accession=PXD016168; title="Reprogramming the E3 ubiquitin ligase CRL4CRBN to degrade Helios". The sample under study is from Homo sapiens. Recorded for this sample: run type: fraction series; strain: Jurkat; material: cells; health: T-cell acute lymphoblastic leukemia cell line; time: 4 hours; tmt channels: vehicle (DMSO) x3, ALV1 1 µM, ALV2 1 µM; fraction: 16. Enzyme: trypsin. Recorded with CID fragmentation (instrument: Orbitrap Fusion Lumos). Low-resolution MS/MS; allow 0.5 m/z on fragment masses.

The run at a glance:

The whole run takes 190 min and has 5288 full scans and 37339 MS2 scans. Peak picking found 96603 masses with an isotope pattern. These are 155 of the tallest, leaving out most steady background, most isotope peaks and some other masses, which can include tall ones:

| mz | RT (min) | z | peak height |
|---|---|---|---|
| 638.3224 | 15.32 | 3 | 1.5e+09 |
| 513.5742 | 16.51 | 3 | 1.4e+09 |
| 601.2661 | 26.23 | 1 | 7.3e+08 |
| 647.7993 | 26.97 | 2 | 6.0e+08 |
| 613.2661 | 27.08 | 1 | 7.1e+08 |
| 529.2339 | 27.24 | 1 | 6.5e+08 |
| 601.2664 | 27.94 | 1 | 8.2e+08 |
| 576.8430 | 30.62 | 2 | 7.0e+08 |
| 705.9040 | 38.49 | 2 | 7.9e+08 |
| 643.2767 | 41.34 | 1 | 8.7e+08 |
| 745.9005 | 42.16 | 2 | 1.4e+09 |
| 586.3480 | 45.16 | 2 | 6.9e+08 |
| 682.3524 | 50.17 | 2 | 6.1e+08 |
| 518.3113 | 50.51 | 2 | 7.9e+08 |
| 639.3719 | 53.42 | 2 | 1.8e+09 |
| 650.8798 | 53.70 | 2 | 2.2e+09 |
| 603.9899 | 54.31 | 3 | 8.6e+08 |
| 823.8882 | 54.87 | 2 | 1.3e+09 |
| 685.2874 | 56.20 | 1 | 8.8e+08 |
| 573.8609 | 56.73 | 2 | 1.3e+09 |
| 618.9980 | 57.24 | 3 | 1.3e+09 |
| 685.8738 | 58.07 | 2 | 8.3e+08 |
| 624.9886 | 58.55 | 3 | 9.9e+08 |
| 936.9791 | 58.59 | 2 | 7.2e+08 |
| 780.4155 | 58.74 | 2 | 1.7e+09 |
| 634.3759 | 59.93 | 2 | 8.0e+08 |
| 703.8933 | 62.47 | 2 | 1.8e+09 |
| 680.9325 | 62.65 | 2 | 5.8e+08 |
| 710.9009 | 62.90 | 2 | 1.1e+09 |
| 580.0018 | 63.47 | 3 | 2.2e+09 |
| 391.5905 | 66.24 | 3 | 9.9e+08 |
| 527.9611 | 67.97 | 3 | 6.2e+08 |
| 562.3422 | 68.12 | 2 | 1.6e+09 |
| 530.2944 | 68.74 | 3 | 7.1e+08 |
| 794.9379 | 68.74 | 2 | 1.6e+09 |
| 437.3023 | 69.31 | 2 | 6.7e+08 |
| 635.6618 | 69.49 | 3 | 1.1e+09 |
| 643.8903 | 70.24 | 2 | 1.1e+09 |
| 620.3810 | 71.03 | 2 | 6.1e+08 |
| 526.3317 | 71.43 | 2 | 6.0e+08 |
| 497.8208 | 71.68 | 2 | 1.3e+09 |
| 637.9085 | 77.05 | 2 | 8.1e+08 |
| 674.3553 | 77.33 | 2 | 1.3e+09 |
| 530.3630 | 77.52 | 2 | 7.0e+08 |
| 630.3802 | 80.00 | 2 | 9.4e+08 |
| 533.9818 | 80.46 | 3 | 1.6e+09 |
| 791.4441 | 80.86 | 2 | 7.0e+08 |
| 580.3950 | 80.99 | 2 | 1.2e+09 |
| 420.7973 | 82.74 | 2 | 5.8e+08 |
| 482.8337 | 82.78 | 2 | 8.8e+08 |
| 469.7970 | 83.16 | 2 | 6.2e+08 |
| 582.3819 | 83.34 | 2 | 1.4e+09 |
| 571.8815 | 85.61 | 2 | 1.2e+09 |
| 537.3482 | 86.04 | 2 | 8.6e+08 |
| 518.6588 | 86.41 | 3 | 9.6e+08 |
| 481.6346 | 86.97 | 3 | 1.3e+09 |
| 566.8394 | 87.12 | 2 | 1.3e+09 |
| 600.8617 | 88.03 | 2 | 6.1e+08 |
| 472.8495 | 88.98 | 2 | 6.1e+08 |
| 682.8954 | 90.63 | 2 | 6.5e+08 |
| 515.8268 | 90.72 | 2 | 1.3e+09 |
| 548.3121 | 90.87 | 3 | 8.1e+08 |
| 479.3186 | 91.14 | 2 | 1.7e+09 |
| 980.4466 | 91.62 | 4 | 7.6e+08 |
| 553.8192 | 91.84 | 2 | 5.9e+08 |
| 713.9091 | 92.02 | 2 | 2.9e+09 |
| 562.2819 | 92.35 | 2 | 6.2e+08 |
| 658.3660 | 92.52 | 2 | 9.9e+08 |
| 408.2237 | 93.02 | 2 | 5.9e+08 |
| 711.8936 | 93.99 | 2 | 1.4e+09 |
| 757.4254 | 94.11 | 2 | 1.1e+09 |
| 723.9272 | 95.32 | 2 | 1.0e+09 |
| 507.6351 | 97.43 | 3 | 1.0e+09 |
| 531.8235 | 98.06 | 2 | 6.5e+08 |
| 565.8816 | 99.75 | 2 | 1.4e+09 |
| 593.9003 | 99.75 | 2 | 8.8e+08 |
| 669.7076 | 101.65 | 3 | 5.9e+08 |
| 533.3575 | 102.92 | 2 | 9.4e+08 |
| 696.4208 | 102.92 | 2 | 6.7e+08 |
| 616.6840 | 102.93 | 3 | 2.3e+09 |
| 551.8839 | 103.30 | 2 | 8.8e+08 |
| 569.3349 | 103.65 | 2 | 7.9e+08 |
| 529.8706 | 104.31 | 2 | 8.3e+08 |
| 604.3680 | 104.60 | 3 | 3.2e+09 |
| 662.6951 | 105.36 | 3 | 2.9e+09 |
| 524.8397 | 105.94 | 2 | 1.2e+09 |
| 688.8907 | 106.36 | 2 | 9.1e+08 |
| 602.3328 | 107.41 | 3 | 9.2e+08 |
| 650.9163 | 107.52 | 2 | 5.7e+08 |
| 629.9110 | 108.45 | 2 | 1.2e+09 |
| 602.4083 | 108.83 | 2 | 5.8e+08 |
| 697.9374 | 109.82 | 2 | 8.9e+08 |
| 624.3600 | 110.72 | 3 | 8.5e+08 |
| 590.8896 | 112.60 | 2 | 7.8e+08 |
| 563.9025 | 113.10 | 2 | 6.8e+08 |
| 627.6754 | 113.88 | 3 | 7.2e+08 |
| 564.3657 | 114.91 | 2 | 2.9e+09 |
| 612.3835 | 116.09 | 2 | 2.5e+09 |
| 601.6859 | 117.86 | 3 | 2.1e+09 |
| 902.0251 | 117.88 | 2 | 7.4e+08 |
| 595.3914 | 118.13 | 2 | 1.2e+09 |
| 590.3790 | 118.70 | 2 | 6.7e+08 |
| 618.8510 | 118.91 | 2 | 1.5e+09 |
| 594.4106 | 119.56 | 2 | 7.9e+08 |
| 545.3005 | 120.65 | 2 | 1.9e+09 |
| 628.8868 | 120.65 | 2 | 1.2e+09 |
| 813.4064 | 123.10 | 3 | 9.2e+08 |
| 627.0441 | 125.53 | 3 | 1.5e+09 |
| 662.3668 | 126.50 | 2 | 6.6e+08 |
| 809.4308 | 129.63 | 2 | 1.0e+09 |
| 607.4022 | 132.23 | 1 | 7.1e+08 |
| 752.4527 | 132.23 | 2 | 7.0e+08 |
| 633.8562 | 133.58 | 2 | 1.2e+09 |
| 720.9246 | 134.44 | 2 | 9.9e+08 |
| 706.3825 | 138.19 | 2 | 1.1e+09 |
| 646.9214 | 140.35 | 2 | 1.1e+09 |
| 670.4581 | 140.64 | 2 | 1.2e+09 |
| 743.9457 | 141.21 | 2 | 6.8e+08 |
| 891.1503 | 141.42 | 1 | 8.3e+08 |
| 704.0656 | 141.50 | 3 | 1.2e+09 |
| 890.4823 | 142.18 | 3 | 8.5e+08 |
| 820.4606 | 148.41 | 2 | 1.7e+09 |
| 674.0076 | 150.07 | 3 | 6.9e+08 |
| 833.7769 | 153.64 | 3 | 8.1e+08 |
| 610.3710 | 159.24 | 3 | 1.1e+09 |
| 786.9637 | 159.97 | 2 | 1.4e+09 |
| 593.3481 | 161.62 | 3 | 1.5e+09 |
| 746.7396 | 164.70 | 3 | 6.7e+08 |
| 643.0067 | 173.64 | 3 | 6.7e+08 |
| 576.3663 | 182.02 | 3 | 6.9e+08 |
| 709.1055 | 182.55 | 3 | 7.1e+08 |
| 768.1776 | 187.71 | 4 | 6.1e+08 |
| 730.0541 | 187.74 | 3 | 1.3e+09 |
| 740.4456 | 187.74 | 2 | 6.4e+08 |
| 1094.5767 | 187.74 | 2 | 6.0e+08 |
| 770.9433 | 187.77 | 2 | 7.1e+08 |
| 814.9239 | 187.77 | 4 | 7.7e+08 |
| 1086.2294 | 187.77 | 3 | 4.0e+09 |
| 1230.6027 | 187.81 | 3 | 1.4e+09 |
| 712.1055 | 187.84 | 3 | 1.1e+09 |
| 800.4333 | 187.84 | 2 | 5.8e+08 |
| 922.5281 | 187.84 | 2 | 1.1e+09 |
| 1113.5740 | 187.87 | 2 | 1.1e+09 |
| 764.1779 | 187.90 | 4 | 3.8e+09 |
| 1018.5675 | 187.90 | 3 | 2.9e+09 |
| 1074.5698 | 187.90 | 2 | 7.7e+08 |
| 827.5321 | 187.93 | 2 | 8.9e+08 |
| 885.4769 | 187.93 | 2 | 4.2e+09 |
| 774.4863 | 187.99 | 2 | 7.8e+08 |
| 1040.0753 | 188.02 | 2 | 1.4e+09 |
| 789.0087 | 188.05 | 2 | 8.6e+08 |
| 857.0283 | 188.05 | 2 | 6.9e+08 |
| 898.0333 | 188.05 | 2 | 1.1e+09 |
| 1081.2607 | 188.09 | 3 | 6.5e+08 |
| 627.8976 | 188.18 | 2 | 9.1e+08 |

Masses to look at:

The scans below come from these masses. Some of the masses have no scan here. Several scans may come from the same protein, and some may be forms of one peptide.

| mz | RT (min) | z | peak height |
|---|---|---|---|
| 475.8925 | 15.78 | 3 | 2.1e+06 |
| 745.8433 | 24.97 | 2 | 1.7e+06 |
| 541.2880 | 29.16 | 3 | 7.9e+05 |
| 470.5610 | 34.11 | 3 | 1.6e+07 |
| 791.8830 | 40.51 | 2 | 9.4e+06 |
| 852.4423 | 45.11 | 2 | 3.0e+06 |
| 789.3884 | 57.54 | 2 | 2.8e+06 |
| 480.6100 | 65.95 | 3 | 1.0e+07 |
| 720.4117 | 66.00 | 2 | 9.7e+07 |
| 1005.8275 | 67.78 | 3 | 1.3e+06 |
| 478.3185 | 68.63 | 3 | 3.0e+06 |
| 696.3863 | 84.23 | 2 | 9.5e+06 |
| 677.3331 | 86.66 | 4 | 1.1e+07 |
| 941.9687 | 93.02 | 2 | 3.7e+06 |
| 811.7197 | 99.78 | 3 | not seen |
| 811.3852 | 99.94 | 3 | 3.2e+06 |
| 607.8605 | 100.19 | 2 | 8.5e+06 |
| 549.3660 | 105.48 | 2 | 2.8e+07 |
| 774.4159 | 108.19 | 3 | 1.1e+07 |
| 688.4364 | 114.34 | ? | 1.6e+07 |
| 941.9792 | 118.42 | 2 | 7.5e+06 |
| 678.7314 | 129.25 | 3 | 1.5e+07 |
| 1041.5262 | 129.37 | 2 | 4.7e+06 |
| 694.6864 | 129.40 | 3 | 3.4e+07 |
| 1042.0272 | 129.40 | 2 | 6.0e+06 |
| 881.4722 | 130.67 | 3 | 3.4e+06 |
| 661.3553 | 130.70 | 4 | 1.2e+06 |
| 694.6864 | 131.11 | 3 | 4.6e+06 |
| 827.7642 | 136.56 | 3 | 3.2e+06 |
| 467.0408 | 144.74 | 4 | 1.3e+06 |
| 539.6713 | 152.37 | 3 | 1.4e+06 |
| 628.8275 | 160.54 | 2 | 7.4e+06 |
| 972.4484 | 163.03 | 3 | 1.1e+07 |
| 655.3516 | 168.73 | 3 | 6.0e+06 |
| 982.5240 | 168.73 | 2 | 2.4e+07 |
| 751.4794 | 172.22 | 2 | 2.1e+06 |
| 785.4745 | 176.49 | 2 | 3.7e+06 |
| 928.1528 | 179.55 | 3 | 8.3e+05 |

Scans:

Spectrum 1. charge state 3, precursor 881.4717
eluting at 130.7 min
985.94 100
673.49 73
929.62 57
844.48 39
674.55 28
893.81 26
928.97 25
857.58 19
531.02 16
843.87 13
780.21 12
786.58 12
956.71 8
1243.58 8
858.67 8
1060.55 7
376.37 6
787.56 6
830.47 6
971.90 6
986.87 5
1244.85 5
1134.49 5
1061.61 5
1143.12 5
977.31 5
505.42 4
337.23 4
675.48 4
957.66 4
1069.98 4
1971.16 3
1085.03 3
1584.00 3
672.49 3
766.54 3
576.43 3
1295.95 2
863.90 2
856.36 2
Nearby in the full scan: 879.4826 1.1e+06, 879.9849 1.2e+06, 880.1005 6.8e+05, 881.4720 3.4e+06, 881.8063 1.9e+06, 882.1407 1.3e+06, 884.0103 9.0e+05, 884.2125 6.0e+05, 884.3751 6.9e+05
Sequence: (tmt)-EGPFREDQC(cam)PLQVALPAEK(tmt) (confident)
Peak annotations: 337.23 = y4^2+, 376.37 = y1, 505.42 = y2, 531.02 = b7^2+, 576.43 = y3, 673.49 = y4, 674.55 = y4 iso1, 780.21 = b11^2+, 786.58 = y5, 787.56 = y5 iso1, 843.87 = b12^2+, 857.58 = y6, 858.67 = y6 iso1, 893.81 = b13^2+, 928.97 = b14^2+, 956.71 = y7, 957.66 = y7 iso1, 985.94 = b15^2+, 1060.55 = b7, 1061.61 = b7 iso1

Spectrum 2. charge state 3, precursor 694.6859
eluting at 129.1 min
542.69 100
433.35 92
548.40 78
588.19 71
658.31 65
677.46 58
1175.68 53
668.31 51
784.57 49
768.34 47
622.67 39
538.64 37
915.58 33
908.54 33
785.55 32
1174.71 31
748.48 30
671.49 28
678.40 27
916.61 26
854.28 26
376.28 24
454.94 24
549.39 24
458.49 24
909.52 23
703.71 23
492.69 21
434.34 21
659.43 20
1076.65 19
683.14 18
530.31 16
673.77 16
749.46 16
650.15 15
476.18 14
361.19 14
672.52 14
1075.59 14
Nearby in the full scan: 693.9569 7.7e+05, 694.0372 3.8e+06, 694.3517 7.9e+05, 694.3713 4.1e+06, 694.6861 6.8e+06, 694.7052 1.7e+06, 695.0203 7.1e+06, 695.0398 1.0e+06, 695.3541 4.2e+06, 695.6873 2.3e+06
Sequence: (tmt)-NVEVIMC(cam)VC(cam)AEDGK(tmt) (confident)
Peak annotations: 376.28 = y1, 433.35 = y2, 434.34 = y2 iso1, 454.94 = y6^2+, 458.49 = b6^2+, 538.64 = b7^2+, 548.40 = y3, 549.39 = y3 iso1, 588.19 = b8^2+, 650.15 = y9^2+, 668.31 = b9^2+, 671.49 = b4, 672.52 = b4 iso1, 677.46 = y4, 678.40 = y4 iso1, 703.71 = b10^2+, 748.48 = y5, 749.46 = y5 iso1, 768.34 = b11^2+, 784.57 = b5, 785.55 = b5 iso1, 854.28 = b13^2+, 908.54 = y6, 909.52 = y6 iso1, 915.58 = b6, 1075.59 = b7, 1174.71 = b8

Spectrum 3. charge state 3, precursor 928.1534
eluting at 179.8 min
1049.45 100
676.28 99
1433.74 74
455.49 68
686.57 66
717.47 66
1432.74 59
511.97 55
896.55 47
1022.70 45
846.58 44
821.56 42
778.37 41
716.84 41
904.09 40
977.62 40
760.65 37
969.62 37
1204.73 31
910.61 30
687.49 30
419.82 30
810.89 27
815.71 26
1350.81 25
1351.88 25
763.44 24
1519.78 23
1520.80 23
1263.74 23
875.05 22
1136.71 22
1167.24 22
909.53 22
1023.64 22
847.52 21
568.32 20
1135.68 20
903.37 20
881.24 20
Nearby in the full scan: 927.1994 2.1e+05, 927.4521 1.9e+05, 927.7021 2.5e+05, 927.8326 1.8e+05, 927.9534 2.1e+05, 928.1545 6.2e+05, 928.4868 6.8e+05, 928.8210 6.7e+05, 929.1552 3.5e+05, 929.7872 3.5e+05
Sequence: (tmt)-GHSEVVAILQSPGDWMC(cam)PVNK(tmt) (confident)
Peak annotations: 419.82 = b6^2+, 455.49 = b7^2+, 511.97 = b8^2+, 568.32 = b9^2+, 676.28 = b11^2+, 686.57 = y4, 687.49 = y4 iso1, 716.84 = y10^2+, 760.65 = y11^2+, 810.89 = b14^2+, 815.71 = y12-H2O^2+, 846.58 = y5, 847.52 = y5 iso1, 881.24 = y13^2+, 903.37 = b15^2+, 909.53 = b7, 977.62 = y6, 1022.70 = b8 or y16^2+, 1049.45 = b17^2+, 1135.68 = b9, 1136.71 = y18^2+, 1263.74 = b10, 1350.81 = b11, 1351.88 = b11 iso1, 1432.74 = y10, 1519.78 = y11, 1520.80 = y11 iso1

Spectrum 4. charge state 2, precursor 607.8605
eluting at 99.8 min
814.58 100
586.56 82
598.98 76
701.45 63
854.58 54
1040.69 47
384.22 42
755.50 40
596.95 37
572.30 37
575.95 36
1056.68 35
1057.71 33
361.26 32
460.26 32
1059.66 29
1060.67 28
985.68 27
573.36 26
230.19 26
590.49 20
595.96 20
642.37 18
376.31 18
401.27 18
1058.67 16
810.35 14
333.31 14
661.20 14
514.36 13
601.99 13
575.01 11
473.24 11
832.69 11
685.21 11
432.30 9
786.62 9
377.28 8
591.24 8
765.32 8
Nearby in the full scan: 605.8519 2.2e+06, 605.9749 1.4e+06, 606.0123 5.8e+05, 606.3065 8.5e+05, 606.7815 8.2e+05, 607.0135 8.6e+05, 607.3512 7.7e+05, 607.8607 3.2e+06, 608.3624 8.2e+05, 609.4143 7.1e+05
Sequence: (tmt)-MVLQLPER (confident)
Peak annotations: 333.31 = a1, 361.26 = b1, 384.22 = y3-NH3, 401.27 = y3, 432.30 = a2, 460.26 = b2, 514.36 = y4, 573.36 = b3, 598.98 = precursor-H2O^2+, 642.37 = y5, 701.45 = b4, 755.50 = y6, 814.58 = b5, 854.58 = y7, 1040.69 = b7

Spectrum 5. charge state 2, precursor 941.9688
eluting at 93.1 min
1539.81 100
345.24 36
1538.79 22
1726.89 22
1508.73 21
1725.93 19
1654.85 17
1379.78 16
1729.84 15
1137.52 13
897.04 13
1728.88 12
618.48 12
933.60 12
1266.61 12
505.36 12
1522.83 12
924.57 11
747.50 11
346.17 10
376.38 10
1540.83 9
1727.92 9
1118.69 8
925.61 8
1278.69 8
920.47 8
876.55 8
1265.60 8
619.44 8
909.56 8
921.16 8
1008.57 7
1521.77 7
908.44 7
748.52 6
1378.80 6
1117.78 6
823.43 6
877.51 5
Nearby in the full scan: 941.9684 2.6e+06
Sequence: (tmt)-N(deam)C(cam)TC(cam)GLAEELEK(tmt) (probable)
Peak annotations: 345.24 = b1, 376.38 = y1, 505.36 = y2 or b2, 618.48 = y3, 747.50 = y4, 748.52 = y4 iso1, 823.43 = b5, 876.55 = y5, 877.51 = y5 iso1, 908.44 = a6, 1117.78 = y8, 1265.60 = b9, 1521.77 = y11-NH3, 1538.79 = y11

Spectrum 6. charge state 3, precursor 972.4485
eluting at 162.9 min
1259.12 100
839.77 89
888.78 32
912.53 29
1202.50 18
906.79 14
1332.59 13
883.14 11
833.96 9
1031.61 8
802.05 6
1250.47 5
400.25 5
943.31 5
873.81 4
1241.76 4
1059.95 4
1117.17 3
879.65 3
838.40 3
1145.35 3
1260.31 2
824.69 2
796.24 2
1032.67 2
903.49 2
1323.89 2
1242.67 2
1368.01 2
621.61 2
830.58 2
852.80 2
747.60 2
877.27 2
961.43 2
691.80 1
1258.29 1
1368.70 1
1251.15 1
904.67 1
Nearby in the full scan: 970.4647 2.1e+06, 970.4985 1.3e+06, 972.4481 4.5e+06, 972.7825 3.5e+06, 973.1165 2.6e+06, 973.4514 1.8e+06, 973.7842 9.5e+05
Sequence: (tmt)-TSEQLDQPISAC(cam)C(cam)FNHNGNIFAY (probable)
Peak annotations: 903.49 = b6, 904.67 = b6 iso1, 943.31 = y16^2+, 1031.61 = b7, 1032.67 = b7 iso1, 1059.95 = b16^2+, 1145.35 = b18^2+, 1202.50 = b19^2+, 1241.76 = b9, 1242.67 = b9 iso1, 1332.59 = b21^2+

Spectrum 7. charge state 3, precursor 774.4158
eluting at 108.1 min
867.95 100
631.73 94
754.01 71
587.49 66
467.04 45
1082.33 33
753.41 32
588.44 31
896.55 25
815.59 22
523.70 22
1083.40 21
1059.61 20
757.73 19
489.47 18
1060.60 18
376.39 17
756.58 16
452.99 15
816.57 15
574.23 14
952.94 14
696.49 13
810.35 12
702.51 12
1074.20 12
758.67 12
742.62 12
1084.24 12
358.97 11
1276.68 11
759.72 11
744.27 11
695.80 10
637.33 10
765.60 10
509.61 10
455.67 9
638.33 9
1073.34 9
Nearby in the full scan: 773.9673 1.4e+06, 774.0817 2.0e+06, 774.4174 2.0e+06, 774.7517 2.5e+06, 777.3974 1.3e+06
Sequence: no confident match

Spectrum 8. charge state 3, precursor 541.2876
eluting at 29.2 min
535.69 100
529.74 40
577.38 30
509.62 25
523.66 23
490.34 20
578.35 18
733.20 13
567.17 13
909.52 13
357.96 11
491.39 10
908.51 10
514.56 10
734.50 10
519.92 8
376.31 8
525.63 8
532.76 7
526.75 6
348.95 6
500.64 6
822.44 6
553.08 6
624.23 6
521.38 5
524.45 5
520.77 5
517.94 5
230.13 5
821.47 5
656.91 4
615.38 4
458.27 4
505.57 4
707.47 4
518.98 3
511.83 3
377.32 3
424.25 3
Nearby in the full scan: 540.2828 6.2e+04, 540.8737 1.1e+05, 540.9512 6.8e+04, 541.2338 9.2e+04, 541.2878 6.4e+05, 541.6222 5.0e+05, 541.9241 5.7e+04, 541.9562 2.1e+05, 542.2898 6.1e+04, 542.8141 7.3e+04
Sequence: (tmt)-YQWGGSHSNK(tmt) (confident)
Peak annotations: 357.96 = y4^2+, 376.31 = y1, 458.27 = y7^2+, 490.34 = y2, 514.56 = b7-H2O^2+, 521.38 = b2, 523.66 = b7^2+, 535.69 = precursor-H2O^3+, 567.17 = b8^2+, 577.38 = y3, 707.47 = b3, 821.47 = b5, 908.51 = b6

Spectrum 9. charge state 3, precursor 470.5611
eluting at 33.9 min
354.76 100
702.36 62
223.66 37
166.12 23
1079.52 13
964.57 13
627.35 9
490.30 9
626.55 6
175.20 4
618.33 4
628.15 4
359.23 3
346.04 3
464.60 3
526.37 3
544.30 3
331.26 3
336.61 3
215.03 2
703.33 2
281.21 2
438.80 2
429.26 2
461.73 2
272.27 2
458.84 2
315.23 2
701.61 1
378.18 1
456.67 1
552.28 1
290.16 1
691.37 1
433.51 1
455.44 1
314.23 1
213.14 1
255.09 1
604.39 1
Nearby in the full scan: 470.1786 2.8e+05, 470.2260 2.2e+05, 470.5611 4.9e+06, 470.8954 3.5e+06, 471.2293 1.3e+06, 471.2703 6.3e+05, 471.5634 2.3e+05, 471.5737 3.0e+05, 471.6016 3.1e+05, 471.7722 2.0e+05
Sequence: (tmt)-EMPDFDDRR (confident)
Peak annotations: 166.12 = y2^2+, 175.20 = y1, 223.66 = y3^2+, 281.21 = y4^2+, 354.76 = y5^2+, 359.23 = b1, 429.26 = y3-NH3, 464.60 = precursor-H2O^3+, 490.30 = b2, 526.37 = y8^2+, 544.30 = y4-NH3, 618.33 = b8^2+, 702.36 = b4, 703.33 = b4 iso1, 964.57 = b6, 1079.52 = b7

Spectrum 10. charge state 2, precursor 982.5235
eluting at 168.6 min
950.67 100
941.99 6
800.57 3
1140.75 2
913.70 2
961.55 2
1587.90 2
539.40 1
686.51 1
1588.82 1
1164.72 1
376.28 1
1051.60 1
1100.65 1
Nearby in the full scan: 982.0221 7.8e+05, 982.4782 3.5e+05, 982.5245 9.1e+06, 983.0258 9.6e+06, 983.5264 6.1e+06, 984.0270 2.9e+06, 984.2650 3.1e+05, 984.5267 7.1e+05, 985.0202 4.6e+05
Sequence: (tmt)-M(ox)SC(cam)TVNLLNFYK(tmt) (probable)
Peak annotations: 376.28 = y1, 539.40 = y2, 686.51 = y3, 800.57 = y4, 913.70 = y5, 1051.60 = b7, 1140.75 = y7, 1164.72 = b8, 1587.90 = y11, 1588.82 = b11

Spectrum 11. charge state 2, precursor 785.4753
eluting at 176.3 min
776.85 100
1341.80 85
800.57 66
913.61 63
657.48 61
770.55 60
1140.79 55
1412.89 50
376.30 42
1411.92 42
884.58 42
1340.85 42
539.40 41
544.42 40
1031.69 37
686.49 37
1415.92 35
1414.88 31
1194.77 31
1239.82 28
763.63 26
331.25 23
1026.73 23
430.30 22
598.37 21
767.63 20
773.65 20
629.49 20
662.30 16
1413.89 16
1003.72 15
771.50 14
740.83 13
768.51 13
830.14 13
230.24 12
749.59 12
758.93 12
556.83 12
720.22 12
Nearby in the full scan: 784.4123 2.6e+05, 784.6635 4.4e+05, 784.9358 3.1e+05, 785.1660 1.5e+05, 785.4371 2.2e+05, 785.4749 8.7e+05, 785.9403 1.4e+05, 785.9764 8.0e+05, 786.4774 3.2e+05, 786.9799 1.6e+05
Relative to scan 10, this peptide measures about 394.10 Da lighter. Shared peaks include scan 10's y1, y2, y3, y4, y5 and y7. Shifted by that mass: that scan's b7 to 657.48 (b4 here), b8 to 770.55 (b5 here), b11 to 1194.77 (b8 here).
Sequence: (tmt)-TVNLLNFYK(tmt) (confident)
Peak annotations: 331.25 = b1, 376.30 = y1, 430.30 = b2, 539.40 = y2, 544.42 = b3, 629.49 = a4, 657.48 = b4, 686.49 = y3, 770.55 = b5, 771.50 = b5 iso1, 776.85 = precursor-H2O^2+, 800.57 = y4, 884.58 = b6, 913.61 = y5, 1003.72 = a7, 1026.73 = y6, 1031.69 = b7, 1140.79 = y7, 1194.77 = b8, 1239.82 = y8

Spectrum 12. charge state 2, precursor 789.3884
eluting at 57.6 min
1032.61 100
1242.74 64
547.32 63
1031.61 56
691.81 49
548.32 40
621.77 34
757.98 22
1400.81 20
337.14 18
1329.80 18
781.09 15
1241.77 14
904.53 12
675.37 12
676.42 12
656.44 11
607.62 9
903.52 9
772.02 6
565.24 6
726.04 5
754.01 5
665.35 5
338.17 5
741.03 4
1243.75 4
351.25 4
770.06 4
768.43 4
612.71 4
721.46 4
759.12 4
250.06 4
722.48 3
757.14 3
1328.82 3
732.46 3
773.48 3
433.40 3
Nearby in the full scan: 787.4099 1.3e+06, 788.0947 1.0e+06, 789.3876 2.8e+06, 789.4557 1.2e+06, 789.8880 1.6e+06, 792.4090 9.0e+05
Sequence: (tmt)-TSEQLDQPISAC(cam) (confident)
Peak annotations: 250.06 = y2, 337.14 = y3, 547.32 = y5 or b3, 675.37 = y6 or b4, 773.48 = y7-NH3, 903.52 = y8 or b6, 1031.61 = y9 or b7, 1241.77 = b9, 1328.82 = b10

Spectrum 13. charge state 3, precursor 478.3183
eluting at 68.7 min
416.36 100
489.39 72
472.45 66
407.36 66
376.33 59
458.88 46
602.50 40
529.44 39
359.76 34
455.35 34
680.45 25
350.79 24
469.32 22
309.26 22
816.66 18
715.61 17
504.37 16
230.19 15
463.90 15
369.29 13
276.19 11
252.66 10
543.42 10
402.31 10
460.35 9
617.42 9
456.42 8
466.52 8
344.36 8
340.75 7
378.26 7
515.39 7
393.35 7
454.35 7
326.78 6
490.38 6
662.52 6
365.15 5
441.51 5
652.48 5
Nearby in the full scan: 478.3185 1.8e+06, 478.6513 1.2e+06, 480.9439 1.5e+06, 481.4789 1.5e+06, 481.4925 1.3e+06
Sequence: (tmt)-HHLTLLLK(tmt) (confident)
Peak annotations: 252.66 = b2^2+, 309.26 = b3^2+, 359.76 = b4^2+, 376.33 = y1, 407.36 = b5-H2O^2+, 416.36 = b5^2+, 463.90 = b6-H2O^2+, 472.45 = precursor-H2O^3+, 489.39 = y2, 490.38 = y2 iso1, 504.37 = b2, 529.44 = b7^2+, 602.50 = y3, 617.42 = b3, 715.61 = y4, 816.66 = y5

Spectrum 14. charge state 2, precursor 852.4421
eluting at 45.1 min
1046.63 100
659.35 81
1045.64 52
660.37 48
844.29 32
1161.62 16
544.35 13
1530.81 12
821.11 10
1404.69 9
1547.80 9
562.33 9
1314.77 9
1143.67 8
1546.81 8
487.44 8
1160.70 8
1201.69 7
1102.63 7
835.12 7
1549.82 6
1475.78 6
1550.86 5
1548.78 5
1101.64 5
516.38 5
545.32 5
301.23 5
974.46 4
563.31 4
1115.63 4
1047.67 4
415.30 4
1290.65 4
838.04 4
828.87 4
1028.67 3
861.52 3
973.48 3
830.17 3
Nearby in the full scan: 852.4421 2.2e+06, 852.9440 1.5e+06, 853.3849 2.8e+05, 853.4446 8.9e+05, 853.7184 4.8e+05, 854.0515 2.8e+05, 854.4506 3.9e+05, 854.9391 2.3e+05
Sequence: (tmt)-ANEN(deam)SNIQVLSER (confident)
Peak annotations: 301.23 = b1, 415.30 = b2, 516.38 = a3, 544.35 = b3, 545.32 = b3 iso1, 659.35 = b4, 973.48 = b7, 1028.67 = y9-NH3, 1045.64 = y9, 1101.64 = b8, 1143.67 = y10-NH3, 1160.70 = y10

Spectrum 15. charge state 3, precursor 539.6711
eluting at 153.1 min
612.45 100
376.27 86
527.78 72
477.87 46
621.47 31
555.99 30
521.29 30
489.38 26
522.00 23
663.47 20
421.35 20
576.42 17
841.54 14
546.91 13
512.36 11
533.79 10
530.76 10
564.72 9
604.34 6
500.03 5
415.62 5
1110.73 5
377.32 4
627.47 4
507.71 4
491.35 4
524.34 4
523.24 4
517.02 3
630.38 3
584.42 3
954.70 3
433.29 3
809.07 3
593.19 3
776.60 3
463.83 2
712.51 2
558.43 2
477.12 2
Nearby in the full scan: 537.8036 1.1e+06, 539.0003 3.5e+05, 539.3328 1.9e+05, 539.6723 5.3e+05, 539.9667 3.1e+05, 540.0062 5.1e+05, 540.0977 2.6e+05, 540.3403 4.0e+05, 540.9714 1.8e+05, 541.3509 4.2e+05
Sequence: (tmt)-LIQQELSSLK(tmt) (confident)
Peak annotations: 376.27 = y1, 377.32 = y1 iso1, 421.35 = b5^2+, 477.87 = b6^2+, 489.38 = y2, 512.36 = b7-H2O^2+, 521.29 = b7^2+, 533.79 = precursor-H2O^3+, 555.99 = b8-H2O^2+, 558.43 = y3-H2O, 564.72 = b8^2+, 576.42 = y3, 584.42 = b3, 612.45 = b9-H2O^2+, 621.47 = b9^2+, 663.47 = y4, 712.51 = b4, 776.60 = y5, 841.54 = b5, 954.70 = b6, 1110.73 = b8-H2O

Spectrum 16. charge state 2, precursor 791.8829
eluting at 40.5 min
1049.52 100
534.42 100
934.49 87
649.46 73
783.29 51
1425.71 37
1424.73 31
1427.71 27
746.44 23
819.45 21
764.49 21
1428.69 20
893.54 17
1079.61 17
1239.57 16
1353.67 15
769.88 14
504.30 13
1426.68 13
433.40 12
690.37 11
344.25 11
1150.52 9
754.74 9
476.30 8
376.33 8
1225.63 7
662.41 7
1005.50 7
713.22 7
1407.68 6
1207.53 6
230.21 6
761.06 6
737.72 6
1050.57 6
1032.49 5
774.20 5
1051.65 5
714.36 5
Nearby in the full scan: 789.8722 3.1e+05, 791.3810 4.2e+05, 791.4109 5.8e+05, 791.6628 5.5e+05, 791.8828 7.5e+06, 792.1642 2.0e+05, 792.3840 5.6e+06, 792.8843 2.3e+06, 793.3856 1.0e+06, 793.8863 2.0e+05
Sequence: (tmt)-NC(cam)WEDDTGK(tmt) (confident)
Peak annotations: 344.25 = b1, 376.33 = y1, 433.40 = y2, 476.30 = a2, 504.30 = b2, 534.42 = y3, 649.46 = y4, 662.41 = a3, 690.37 = b3, 746.44 = y5-H2O, 764.49 = y5, 783.29 = precursor-H2O^2+, 819.45 = b4, 893.54 = y6, 934.49 = b5, 1032.49 = b6-NH3, 1049.52 = b6, 1050.57 = b6 iso1, 1079.61 = y7, 1150.52 = b7, 1207.53 = b8, 1239.57 = y8

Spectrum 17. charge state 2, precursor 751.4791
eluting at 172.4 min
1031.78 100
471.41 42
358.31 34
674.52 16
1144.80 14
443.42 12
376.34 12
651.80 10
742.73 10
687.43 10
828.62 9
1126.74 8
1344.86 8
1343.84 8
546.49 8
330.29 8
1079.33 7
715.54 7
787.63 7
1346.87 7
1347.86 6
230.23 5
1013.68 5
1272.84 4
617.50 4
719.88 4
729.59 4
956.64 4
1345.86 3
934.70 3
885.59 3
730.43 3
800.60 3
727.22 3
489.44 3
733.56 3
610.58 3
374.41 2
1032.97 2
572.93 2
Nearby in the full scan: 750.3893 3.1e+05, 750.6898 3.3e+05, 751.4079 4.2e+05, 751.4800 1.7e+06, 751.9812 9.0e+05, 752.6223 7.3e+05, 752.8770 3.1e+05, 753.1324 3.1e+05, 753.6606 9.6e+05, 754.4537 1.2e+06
Sequence: (tmt)-QIPFLGAGIK(tmt) (confident)
Peak annotations: 330.29 = a1, 358.31 = b1, 376.34 = y1, 443.42 = a2, 471.41 = b2, 489.44 = y2, 546.49 = y3, 572.93 = y9^2+, 617.50 = y4, 674.52 = y5, 687.43 = a4, 715.54 = b4, 742.73 = precursor-H2O^2+, 787.63 = y6, 800.60 = a5, 828.62 = b5, 885.59 = b6, 934.70 = y7, 956.64 = b7, 1013.68 = b8, 1031.78 = y8, 1032.97 = y8 iso1, 1126.74 = b9, 1144.80 = y9

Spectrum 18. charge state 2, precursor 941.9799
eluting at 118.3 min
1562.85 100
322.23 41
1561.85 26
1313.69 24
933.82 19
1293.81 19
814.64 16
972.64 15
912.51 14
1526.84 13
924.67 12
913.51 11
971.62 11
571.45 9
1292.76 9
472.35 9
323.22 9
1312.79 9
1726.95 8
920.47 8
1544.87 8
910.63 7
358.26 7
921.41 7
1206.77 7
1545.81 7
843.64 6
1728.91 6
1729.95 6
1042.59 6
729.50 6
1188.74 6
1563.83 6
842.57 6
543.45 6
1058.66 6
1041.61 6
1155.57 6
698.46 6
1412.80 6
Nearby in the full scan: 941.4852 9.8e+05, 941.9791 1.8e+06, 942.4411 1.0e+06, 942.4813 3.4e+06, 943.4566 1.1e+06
Sequence: (tmt)-QNVGTLESFSPGDFR (confident)
Peak annotations: 322.23 = y2, 358.26 = b1, 472.35 = b2, 543.45 = a3, 571.45 = b3, 729.50 = b5, 814.64 = a6, 842.57 = b6, 912.51 = y8, 933.82 = precursor-NH3^2+, 971.62 = b7, 1058.66 = b8, 1188.74 = b9-NH3, 1292.76 = b10, 1312.79 = y12, 1544.87 = b13-NH3, 1545.81 = b13-NH3 iso1, 1561.85 = b13

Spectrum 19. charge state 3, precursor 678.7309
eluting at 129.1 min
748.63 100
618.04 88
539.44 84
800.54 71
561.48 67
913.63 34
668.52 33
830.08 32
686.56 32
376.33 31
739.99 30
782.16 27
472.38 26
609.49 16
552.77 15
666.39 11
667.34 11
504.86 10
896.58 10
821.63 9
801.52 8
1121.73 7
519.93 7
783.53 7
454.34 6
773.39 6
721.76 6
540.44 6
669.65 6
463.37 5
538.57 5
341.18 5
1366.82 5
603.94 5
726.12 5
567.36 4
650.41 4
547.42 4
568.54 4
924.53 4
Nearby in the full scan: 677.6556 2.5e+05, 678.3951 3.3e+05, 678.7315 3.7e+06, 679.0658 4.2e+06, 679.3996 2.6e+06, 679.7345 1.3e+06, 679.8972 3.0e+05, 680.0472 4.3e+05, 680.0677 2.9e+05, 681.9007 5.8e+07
Sequence: NK(tmt)PVPDQIINFYK(tmt) (confident)
Peak annotations: 376.33 = y1, 454.34 = b2-H2O, 472.38 = b2, 504.86 = b7^2+, 539.44 = y2, 540.44 = y2 iso1, 552.77 = b8-H2O^2+ or b8-NH3^2+, 561.48 = b8^2+, 618.04 = b9^2+, 650.41 = b4-H2O, 668.52 = b4, 669.65 = b4 iso1, 686.56 = y3, 748.63 = b11^2+, 782.16 = y11^2+, 783.53 = y4-NH3, 800.54 = y4, 801.52 = y4 iso1, 830.08 = b12^2+, 896.58 = y5-NH3, 913.63 = y5, 1121.73 = b8, 1366.82 = y9

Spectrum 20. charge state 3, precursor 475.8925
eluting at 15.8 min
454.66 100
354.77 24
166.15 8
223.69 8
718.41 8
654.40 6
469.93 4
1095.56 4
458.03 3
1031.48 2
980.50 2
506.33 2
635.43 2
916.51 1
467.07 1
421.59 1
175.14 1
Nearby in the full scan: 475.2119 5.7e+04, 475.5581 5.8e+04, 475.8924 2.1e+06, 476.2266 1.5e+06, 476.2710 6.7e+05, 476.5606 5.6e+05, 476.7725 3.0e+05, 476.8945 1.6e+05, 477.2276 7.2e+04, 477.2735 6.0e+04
Compared with scan 9, the neutral mass is about 15.99 Da heavier. The peaks in common include scan 9's y1, y2^2+, y3^2+ and y5^2+. Shifted by that mass: scan 9's b2 to 506.33, b4 to 718.41, b6 to 980.50, b7 to 1095.56.
Sequence: (tmt)-EM(ox)PDFDDRR (confident)
Peak annotations: 166.15 = y2^2+, 175.14 = y1, 223.69 = y3^2+, 354.77 = y5^2+, 469.93 = precursor-H2O^3+, 506.33 = b2, 718.41 = b4, 980.50 = b6, 1095.56 = b7

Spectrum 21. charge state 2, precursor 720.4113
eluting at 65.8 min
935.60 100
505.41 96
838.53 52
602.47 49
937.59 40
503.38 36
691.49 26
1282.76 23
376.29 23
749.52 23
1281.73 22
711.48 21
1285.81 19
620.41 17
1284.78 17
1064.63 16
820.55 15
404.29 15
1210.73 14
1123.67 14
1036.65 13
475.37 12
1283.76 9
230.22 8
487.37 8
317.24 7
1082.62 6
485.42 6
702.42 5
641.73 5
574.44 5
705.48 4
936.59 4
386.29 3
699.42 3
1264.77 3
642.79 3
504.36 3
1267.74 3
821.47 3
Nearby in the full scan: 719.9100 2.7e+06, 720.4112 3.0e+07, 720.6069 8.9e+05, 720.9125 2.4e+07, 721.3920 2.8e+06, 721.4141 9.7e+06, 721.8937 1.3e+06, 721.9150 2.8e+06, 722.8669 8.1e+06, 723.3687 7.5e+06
Sequence: (tmt)-SSVVFADEK(tmt) (confident)
Peak annotations: 317.24 = b1, 376.29 = a2 or y1, 386.29 = b2-H2O, 404.29 = b2, 475.37 = a3, 485.42 = b3-H2O, 487.37 = y2-H2O, 503.38 = b3, 504.36 = b3 iso1, 505.41 = y2, 574.44 = a4, 602.47 = b4, 620.41 = y3, 691.49 = y4, 711.48 = precursor-H2O^2+, 749.52 = b5, 820.55 = b6, 838.53 = y5, 935.60 = b7, 936.59 = b7 iso1, 937.59 = y6, 1036.65 = y7, 1064.63 = b8, 1123.67 = y8

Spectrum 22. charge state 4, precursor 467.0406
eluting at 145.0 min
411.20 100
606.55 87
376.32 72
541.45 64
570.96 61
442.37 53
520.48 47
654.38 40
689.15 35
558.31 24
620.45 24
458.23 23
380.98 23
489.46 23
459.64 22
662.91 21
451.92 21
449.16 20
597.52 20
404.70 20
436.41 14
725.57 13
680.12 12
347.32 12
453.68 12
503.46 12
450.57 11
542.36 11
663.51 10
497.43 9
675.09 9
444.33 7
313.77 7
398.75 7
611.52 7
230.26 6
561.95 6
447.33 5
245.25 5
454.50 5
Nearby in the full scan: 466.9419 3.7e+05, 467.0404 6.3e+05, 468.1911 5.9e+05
Sequence: (tmt)-VLVLATHFEHLK(tmt) (confident)
Peak annotations: 245.25 = y2^2+, 313.77 = y3^2+, 347.32 = y6^3+, 376.32 = y1, 380.98 = y7^3+, 442.37 = b2, 451.92 = y5^2+, 489.46 = y2, 520.48 = y6^2+, 541.45 = b3, 542.36 = b3 iso1, 561.95 = y7-H2O^2+, 570.96 = y7^2+, 597.52 = y8-H2O^2+, 606.55 = y8^2+, 611.52 = b9-H2O^2+, 620.45 = b9^2+, 662.91 = y9^2+, 680.12 = b10-H2O^2+, 689.15 = b10^2+, 725.57 = b5

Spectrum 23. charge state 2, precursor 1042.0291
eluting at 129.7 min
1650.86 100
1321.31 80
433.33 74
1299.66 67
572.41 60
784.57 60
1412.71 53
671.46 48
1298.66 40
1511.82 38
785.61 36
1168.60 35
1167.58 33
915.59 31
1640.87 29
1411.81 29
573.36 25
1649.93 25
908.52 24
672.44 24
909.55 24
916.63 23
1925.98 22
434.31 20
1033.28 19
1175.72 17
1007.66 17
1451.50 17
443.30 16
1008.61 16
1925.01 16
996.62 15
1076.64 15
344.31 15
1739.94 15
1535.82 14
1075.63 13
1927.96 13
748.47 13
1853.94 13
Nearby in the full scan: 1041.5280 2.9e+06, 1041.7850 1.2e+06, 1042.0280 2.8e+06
Sequence: (tmt)-NVEVIMC(cam)VC(cam)AEDGK(tmt) as its M+1 isotope (confident)
Peak annotations: 344.31 = b1, 433.33 = y2, 434.31 = y2 iso1, 443.30 = b2, 572.41 = b3, 573.36 = b3 iso1, 671.46 = b4, 672.44 = b4 iso1, 748.47 = y5, 784.57 = b5, 785.61 = b5 iso1, 908.52 = y6, 915.59 = b6, 916.63 = b6 iso1, 1007.66 = y7, 1075.63 = b7, 1167.58 = y8, 1298.66 = y9, 1411.81 = y10, 1649.93 = b12

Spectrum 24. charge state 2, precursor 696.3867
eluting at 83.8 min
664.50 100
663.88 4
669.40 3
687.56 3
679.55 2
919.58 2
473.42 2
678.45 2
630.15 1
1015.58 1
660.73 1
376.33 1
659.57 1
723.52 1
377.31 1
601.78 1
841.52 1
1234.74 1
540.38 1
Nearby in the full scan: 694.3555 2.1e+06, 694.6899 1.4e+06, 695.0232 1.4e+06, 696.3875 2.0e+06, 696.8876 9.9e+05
Sequence: (tmt)-FYESIM(ox)K(tmt) (probable)
Peak annotations: 376.33 = y1, 540.38 = b2, 669.40 = b3, 687.56 = precursor-H2O^2+

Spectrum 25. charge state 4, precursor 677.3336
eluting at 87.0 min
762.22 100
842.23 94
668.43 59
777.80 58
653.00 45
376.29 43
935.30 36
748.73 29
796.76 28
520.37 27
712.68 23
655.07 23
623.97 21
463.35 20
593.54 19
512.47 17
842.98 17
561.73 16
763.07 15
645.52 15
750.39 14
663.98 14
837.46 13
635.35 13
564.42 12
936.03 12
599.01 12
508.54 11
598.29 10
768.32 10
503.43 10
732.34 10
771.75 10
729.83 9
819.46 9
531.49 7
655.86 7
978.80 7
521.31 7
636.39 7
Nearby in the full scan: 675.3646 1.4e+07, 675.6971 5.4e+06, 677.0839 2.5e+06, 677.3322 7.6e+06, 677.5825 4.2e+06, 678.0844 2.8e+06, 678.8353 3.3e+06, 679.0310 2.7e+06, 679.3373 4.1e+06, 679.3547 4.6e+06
Sequence: (tmt)-AQQM(ox)HTGPVLDVC(cam)WSDDGSK(tmt) as its M+1 isotope (confident)
Peak annotations: 376.29 = y1, 463.35 = y2, 512.47 = y7^2+, 520.37 = y3, 521.31 = y3 iso1, 598.29 = b9^2+, 635.35 = y4, 636.39 = y4 iso1, 655.07 = b10^2+, 668.43 = y16^3+, 712.68 = b11^2+, 750.39 = y5, 762.22 = b12^2+, 819.46 = y6-H2O, 837.46 = y6, 842.23 = b13^2+, 935.30 = b14^2+, 978.80 = b15^2+

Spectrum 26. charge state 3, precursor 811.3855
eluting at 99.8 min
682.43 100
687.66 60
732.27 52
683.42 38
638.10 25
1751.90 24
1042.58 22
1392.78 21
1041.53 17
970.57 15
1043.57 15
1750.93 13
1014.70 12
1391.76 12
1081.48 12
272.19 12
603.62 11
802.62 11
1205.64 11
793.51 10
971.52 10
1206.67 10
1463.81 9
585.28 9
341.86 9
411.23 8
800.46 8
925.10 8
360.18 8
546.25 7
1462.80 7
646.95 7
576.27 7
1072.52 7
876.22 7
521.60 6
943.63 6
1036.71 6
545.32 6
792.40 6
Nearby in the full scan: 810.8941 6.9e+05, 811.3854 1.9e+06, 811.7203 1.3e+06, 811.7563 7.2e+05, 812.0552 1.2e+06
Sequence: (tmt)-YNSLDGYYSVAC(cam)QPPSEPR (probable)
Peak annotations: 272.19 = y2, 341.86 = y6^2+, 521.60 = y9^2+, 576.27 = b3-H2O, 585.28 = y5, 603.62 = b8^2+, 638.10 = b9-H2O^2+, 646.95 = b9^2+, 682.43 = y6, 683.42 = y6 iso1, 687.66 = b10-H2O^2+, 732.27 = b11^2+, 792.40 = y7-H2O, 793.51 = y7-NH3, 876.22 = b13^2+, 970.57 = y8, 971.52 = y8 iso1, 1041.53 = y9, 1042.58 = b7, 1043.57 = b7 iso1, 1081.48 = b17^2+, 1205.64 = b8, 1206.67 = b8 iso1, 1391.76 = b10, 1462.80 = b11, 1750.93 = b13

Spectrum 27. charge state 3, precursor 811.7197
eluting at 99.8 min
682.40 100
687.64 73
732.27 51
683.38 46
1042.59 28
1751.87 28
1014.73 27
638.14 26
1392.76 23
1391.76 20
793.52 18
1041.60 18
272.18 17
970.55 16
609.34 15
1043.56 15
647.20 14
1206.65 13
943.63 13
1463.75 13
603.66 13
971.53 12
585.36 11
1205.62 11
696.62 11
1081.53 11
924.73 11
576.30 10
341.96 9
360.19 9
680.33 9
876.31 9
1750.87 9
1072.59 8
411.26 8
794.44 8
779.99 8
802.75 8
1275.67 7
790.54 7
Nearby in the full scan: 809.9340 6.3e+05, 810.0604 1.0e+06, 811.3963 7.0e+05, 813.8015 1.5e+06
Sequence: (tmt)-YNSLDGYYSVAC(cam)QPPSEPR as its M+1 isotope (possible); or (tmt)-YN(deam)SLDGYYSVAC(cam)QPPSEPR (unlikely)
Peak annotations (best match): 272.18 = y2, 341.96 = y6^2+, 576.30 = b3-H2O, 585.36 = y5, 638.14 = b9-H2O^2+, 647.20 = b9^2+, 682.40 = y6, 683.38 = y6 iso1, 687.64 = b10-H2O^2+, 696.62 = b10^2+, 732.27 = b11^2+, 793.52 = y7-NH3, 794.44 = y7-NH3 iso1, 802.75 = b12-H2O^2+, 876.31 = b13^2+, 924.73 = b14^2+, 970.55 = y8, 971.53 = y8 iso1, 1041.60 = y9, 1042.59 = b7, 1043.56 = b7 iso1, 1205.62 = b8, 1275.67 = b9-NH3, 1391.76 = b10, 1750.87 = b13

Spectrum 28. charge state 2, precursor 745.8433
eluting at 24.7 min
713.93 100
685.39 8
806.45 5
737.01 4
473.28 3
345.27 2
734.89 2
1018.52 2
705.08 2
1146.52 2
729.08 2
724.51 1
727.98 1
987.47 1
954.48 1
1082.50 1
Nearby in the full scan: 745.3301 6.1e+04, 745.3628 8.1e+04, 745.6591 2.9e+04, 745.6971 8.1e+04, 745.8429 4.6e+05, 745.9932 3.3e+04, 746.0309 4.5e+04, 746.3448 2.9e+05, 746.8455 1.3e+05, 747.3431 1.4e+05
Sequence: (tmt)-DQPDYAM(ox)YSR (probable)
Peak annotations: 345.27 = b1, 473.28 = b2, 685.39 = b4, 737.01 = precursor-H2O^2+, 806.45 = y6, 1018.52 = y8, 1146.52 = y9

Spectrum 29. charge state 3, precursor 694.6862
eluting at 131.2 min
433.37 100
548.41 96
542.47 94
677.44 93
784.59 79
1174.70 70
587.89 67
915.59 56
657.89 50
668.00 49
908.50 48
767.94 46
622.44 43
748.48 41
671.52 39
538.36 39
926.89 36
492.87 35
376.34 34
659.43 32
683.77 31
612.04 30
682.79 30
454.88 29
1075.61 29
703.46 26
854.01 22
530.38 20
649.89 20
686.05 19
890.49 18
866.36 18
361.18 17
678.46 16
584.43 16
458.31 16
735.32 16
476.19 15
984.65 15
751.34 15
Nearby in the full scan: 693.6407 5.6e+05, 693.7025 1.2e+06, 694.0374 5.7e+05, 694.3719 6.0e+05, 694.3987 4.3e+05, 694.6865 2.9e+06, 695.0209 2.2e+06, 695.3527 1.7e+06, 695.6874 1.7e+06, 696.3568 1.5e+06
Same precursor as scan 2, but 2 min later. The peaks in common include that scan's y1, y2, y3, y4, y5, y6, y6^2+ and y9^2+.
Sequence: (tmt)-NVEVIMC(cam)VC(cam)AEDGK(tmt) (confident)
Peak annotations: 376.34 = y1, 433.37 = y2, 454.88 = y6^2+, 458.31 = b6^2+, 530.38 = y3-H2O, 538.36 = b7^2+, 548.41 = y3, 584.43 = y8^2+, 587.89 = b8^2+, 649.89 = y9^2+, 668.00 = b9^2+, 671.52 = b4, 677.44 = y4, 678.46 = y4 iso1, 703.46 = b10^2+, 748.48 = y5, 767.94 = b11^2+, 784.59 = b5, 854.01 = b13^2+, 890.49 = y6-H2O, 908.50 = y6, 915.59 = b6, 1075.61 = b7, 1174.70 = b8

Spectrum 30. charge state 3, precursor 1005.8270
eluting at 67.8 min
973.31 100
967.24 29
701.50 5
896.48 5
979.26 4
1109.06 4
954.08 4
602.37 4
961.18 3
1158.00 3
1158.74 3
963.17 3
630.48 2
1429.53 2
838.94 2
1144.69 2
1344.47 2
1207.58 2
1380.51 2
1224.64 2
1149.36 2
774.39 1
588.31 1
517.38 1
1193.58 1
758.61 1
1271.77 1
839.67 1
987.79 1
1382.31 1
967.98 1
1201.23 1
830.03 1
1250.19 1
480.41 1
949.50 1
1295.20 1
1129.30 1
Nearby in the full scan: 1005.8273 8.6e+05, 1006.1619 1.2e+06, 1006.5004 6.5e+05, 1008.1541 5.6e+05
Sequence: (tmt)-VSTLAGPS(ph)SDDENEEESK(tmt)PEK(tmt) (possible); or (tmt)-VSTLAGPSS(ph)DDENEEESK(tmt)PEK(tmt) (possible)
Peak annotations (best match): 602.37 = y3, 630.48 = b4, 701.50 = b5, 838.94 = y10^2+, 954.08 = y12^2+, 973.31 = precursor-H3PO4^3+, 1109.06 = y16-H3PO4^2+, 1158.00 = y16^2+, 1224.64 = b10

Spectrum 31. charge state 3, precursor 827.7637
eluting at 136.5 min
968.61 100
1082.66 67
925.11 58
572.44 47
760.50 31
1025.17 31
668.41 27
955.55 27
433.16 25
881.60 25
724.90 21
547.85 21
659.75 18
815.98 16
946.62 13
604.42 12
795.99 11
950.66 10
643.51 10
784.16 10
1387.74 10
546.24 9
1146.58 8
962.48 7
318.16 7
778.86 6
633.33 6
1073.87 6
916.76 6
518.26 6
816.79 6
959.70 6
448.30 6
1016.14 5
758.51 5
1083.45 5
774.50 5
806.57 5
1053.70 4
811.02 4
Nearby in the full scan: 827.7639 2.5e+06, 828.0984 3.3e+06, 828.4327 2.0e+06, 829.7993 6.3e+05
Sequence: MWDLSSNQAIQIAQHDAPVK(tmt) (confident)
Peak annotations: 318.16 = b2, 433.16 = b3, 448.30 = y6^2+, 518.26 = a4, 546.24 = b4, 547.85 = y8^2+, 572.44 = y3, 604.42 = y9^2+, 633.33 = b5, 643.51 = y4, 659.75 = y10-H2O^2+ or y10-NH3^2+, 668.41 = y10^2+, 724.90 = y11^2+, 758.51 = y5, 760.50 = y12^2+, 784.16 = y19^3+, 881.60 = y14^2+, 925.11 = y15^2+, 946.62 = b17-H2O^2+, 955.55 = b17^2+, 959.70 = y16-H2O^2+, 962.48 = b8, 968.61 = y16^2+, 1016.14 = y17-H2O^2+, 1025.17 = y17^2+, 1053.70 = b19^2+, 1082.66 = y18^2+, 1146.58 = b10, 1387.74 = b12

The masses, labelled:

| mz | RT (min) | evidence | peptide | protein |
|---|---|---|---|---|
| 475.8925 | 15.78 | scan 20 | (tmt)-EM(ox)PDFDDRR | DOCK2 |
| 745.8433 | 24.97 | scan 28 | (tmt)-DQPDYAM(ox)YSR | DOCK2 |
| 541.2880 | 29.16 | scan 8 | (tmt)-YQWGGSHSNK(tmt) | AFTPH |
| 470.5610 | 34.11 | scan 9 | (tmt)-EMPDFDDRR | DOCK2 |
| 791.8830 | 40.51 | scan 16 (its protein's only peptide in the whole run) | (tmt)-NC(cam)WEDDTGK(tmt) | ZEB1 (or a close relative) (rests on one peptide) |
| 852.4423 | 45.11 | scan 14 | (tmt)-ANEN(deam)SNIQVLSER | FIP1L1 |
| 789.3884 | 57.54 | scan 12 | (tmt)-TSEQLDQPISAC(cam) | RAE1 |
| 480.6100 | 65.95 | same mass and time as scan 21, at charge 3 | (tmt)-SSVVFADEK(tmt) | DOCK2 |
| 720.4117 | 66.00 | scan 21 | (tmt)-SSVVFADEK(tmt) | DOCK2 |
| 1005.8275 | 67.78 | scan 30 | (tmt)-VSTLAGPS(ph)SDDENEEESK(tmt)PEK(tmt) (site uncertain) | HECTD1 |
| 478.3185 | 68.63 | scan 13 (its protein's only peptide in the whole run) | (tmt)-HHLTLLLK(tmt) | NRBP1 (rests on one peptide) |
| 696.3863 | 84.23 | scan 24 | (tmt)-FYESIM(ox)K(tmt) | DOCK2 |
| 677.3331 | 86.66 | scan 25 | (tmt)-AQQM(ox)HTGPVLDVC(cam)WSDDGSK(tmt) as its M+1 isotope | RAE1 |
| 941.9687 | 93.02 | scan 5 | (tmt)-N(deam)C(cam)TC(cam)GLAEELEK(tmt) | CIAPIN1 |
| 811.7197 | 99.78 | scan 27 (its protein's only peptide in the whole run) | (tmt)-YNSLDGYYSVAC(cam)QPPSEPR as its M+1 isotope (uncertain) | RC3H2 (rests on one peptide) |
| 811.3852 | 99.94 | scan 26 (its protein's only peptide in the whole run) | (tmt)-YNSLDGYYSVAC(cam)QPPSEPR | RC3H2 (rests on one peptide) |
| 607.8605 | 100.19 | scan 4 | (tmt)-MVLQLPER | RAE1 |
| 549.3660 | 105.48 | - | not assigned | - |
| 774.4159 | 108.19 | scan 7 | not assigned | - |
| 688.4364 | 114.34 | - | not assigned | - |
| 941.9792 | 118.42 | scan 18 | (tmt)-QNVGTLESFSPGDFR | AFTPH |
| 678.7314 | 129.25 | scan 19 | NK(tmt)PVPDQIINFYK(tmt) | DOCK2 |
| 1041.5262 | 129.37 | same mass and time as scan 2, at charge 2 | (tmt)-NVEVIMC(cam)VC(cam)AEDGK(tmt) | DOCK2 |
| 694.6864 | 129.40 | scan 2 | (tmt)-NVEVIMC(cam)VC(cam)AEDGK(tmt) | DOCK2 |
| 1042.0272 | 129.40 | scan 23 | (tmt)-NVEVIMC(cam)VC(cam)AEDGK(tmt) as its M+1 isotope | DOCK2 |
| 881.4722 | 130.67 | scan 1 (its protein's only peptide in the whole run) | (tmt)-EGPFREDQC(cam)PLQVALPAEK(tmt) | NKD2 (rests on one peptide) |
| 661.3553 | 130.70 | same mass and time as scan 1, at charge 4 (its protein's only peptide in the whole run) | (tmt)-EGPFREDQC(cam)PLQVALPAEK(tmt) | NKD2 (rests on one peptide) |
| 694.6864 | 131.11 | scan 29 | (tmt)-NVEVIMC(cam)VC(cam)AEDGK(tmt) | DOCK2 |
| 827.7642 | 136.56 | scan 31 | MWDLSSNQAIQIAQHDAPVK(tmt) | RAE1 |
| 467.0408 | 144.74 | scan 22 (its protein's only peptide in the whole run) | (tmt)-VLVLATHFEHLK(tmt) | DDX60L (rests on one peptide) |
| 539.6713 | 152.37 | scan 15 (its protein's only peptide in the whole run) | (tmt)-LIQQELSSLK(tmt) | AP4E1 (rests on one peptide) |
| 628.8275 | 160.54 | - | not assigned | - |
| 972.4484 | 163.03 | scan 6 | (tmt)-TSEQLDQPISAC(cam)C(cam)FNHNGNIFAY | RAE1 |
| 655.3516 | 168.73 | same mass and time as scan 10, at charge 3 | (tmt)-M(ox)SC(cam)TVNLLNFYK(tmt) | DOCK2 |
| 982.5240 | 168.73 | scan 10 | (tmt)-M(ox)SC(cam)TVNLLNFYK(tmt) | DOCK2 |
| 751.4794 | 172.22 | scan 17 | (tmt)-QIPFLGAGIK(tmt) | DOCK2 |
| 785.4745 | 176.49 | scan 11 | (tmt)-TVNLLNFYK(tmt) | DOCK2 |
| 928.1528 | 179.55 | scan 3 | (tmt)-GHSEVVAILQSPGDWMC(cam)PVNK(tmt) | HECTD1 |

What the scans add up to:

- Scans 2, 9, 10, 11, 17, 19, 20, 21, 23, 24, 28 and 29: 9 peptides of Dedicator of cytokinesis protein 2 (DOCK2, Q92608). These scans cover residues 205-214, 445-458, 1201-1212, 1328-1334, 1423-1435, 1576-1585, 1621-1629 and 1705-1713 of its 1830 residues.
- Scans 3 and 30: 2 peptides of E3 ubiquitin-protein ligase HECTD1 (HECTD1, Q9ULT8). These scans cover residues 471-491 and 624-644 of its 2610 residues.
- Scans 4, 6, 12, 25 and 31: 5 peptides of mRNA export factor RAE1 (RAE1, P78406). These scans cover residues 81-100, 112-131, 165-172 and 310-332 of its 368 residues.
- Scans 8 and 18: 2 peptides of Aftiphilin (AFTPH, Q6ULP2). These scans cover residues 142-156 and 716-725 of its 936 residues.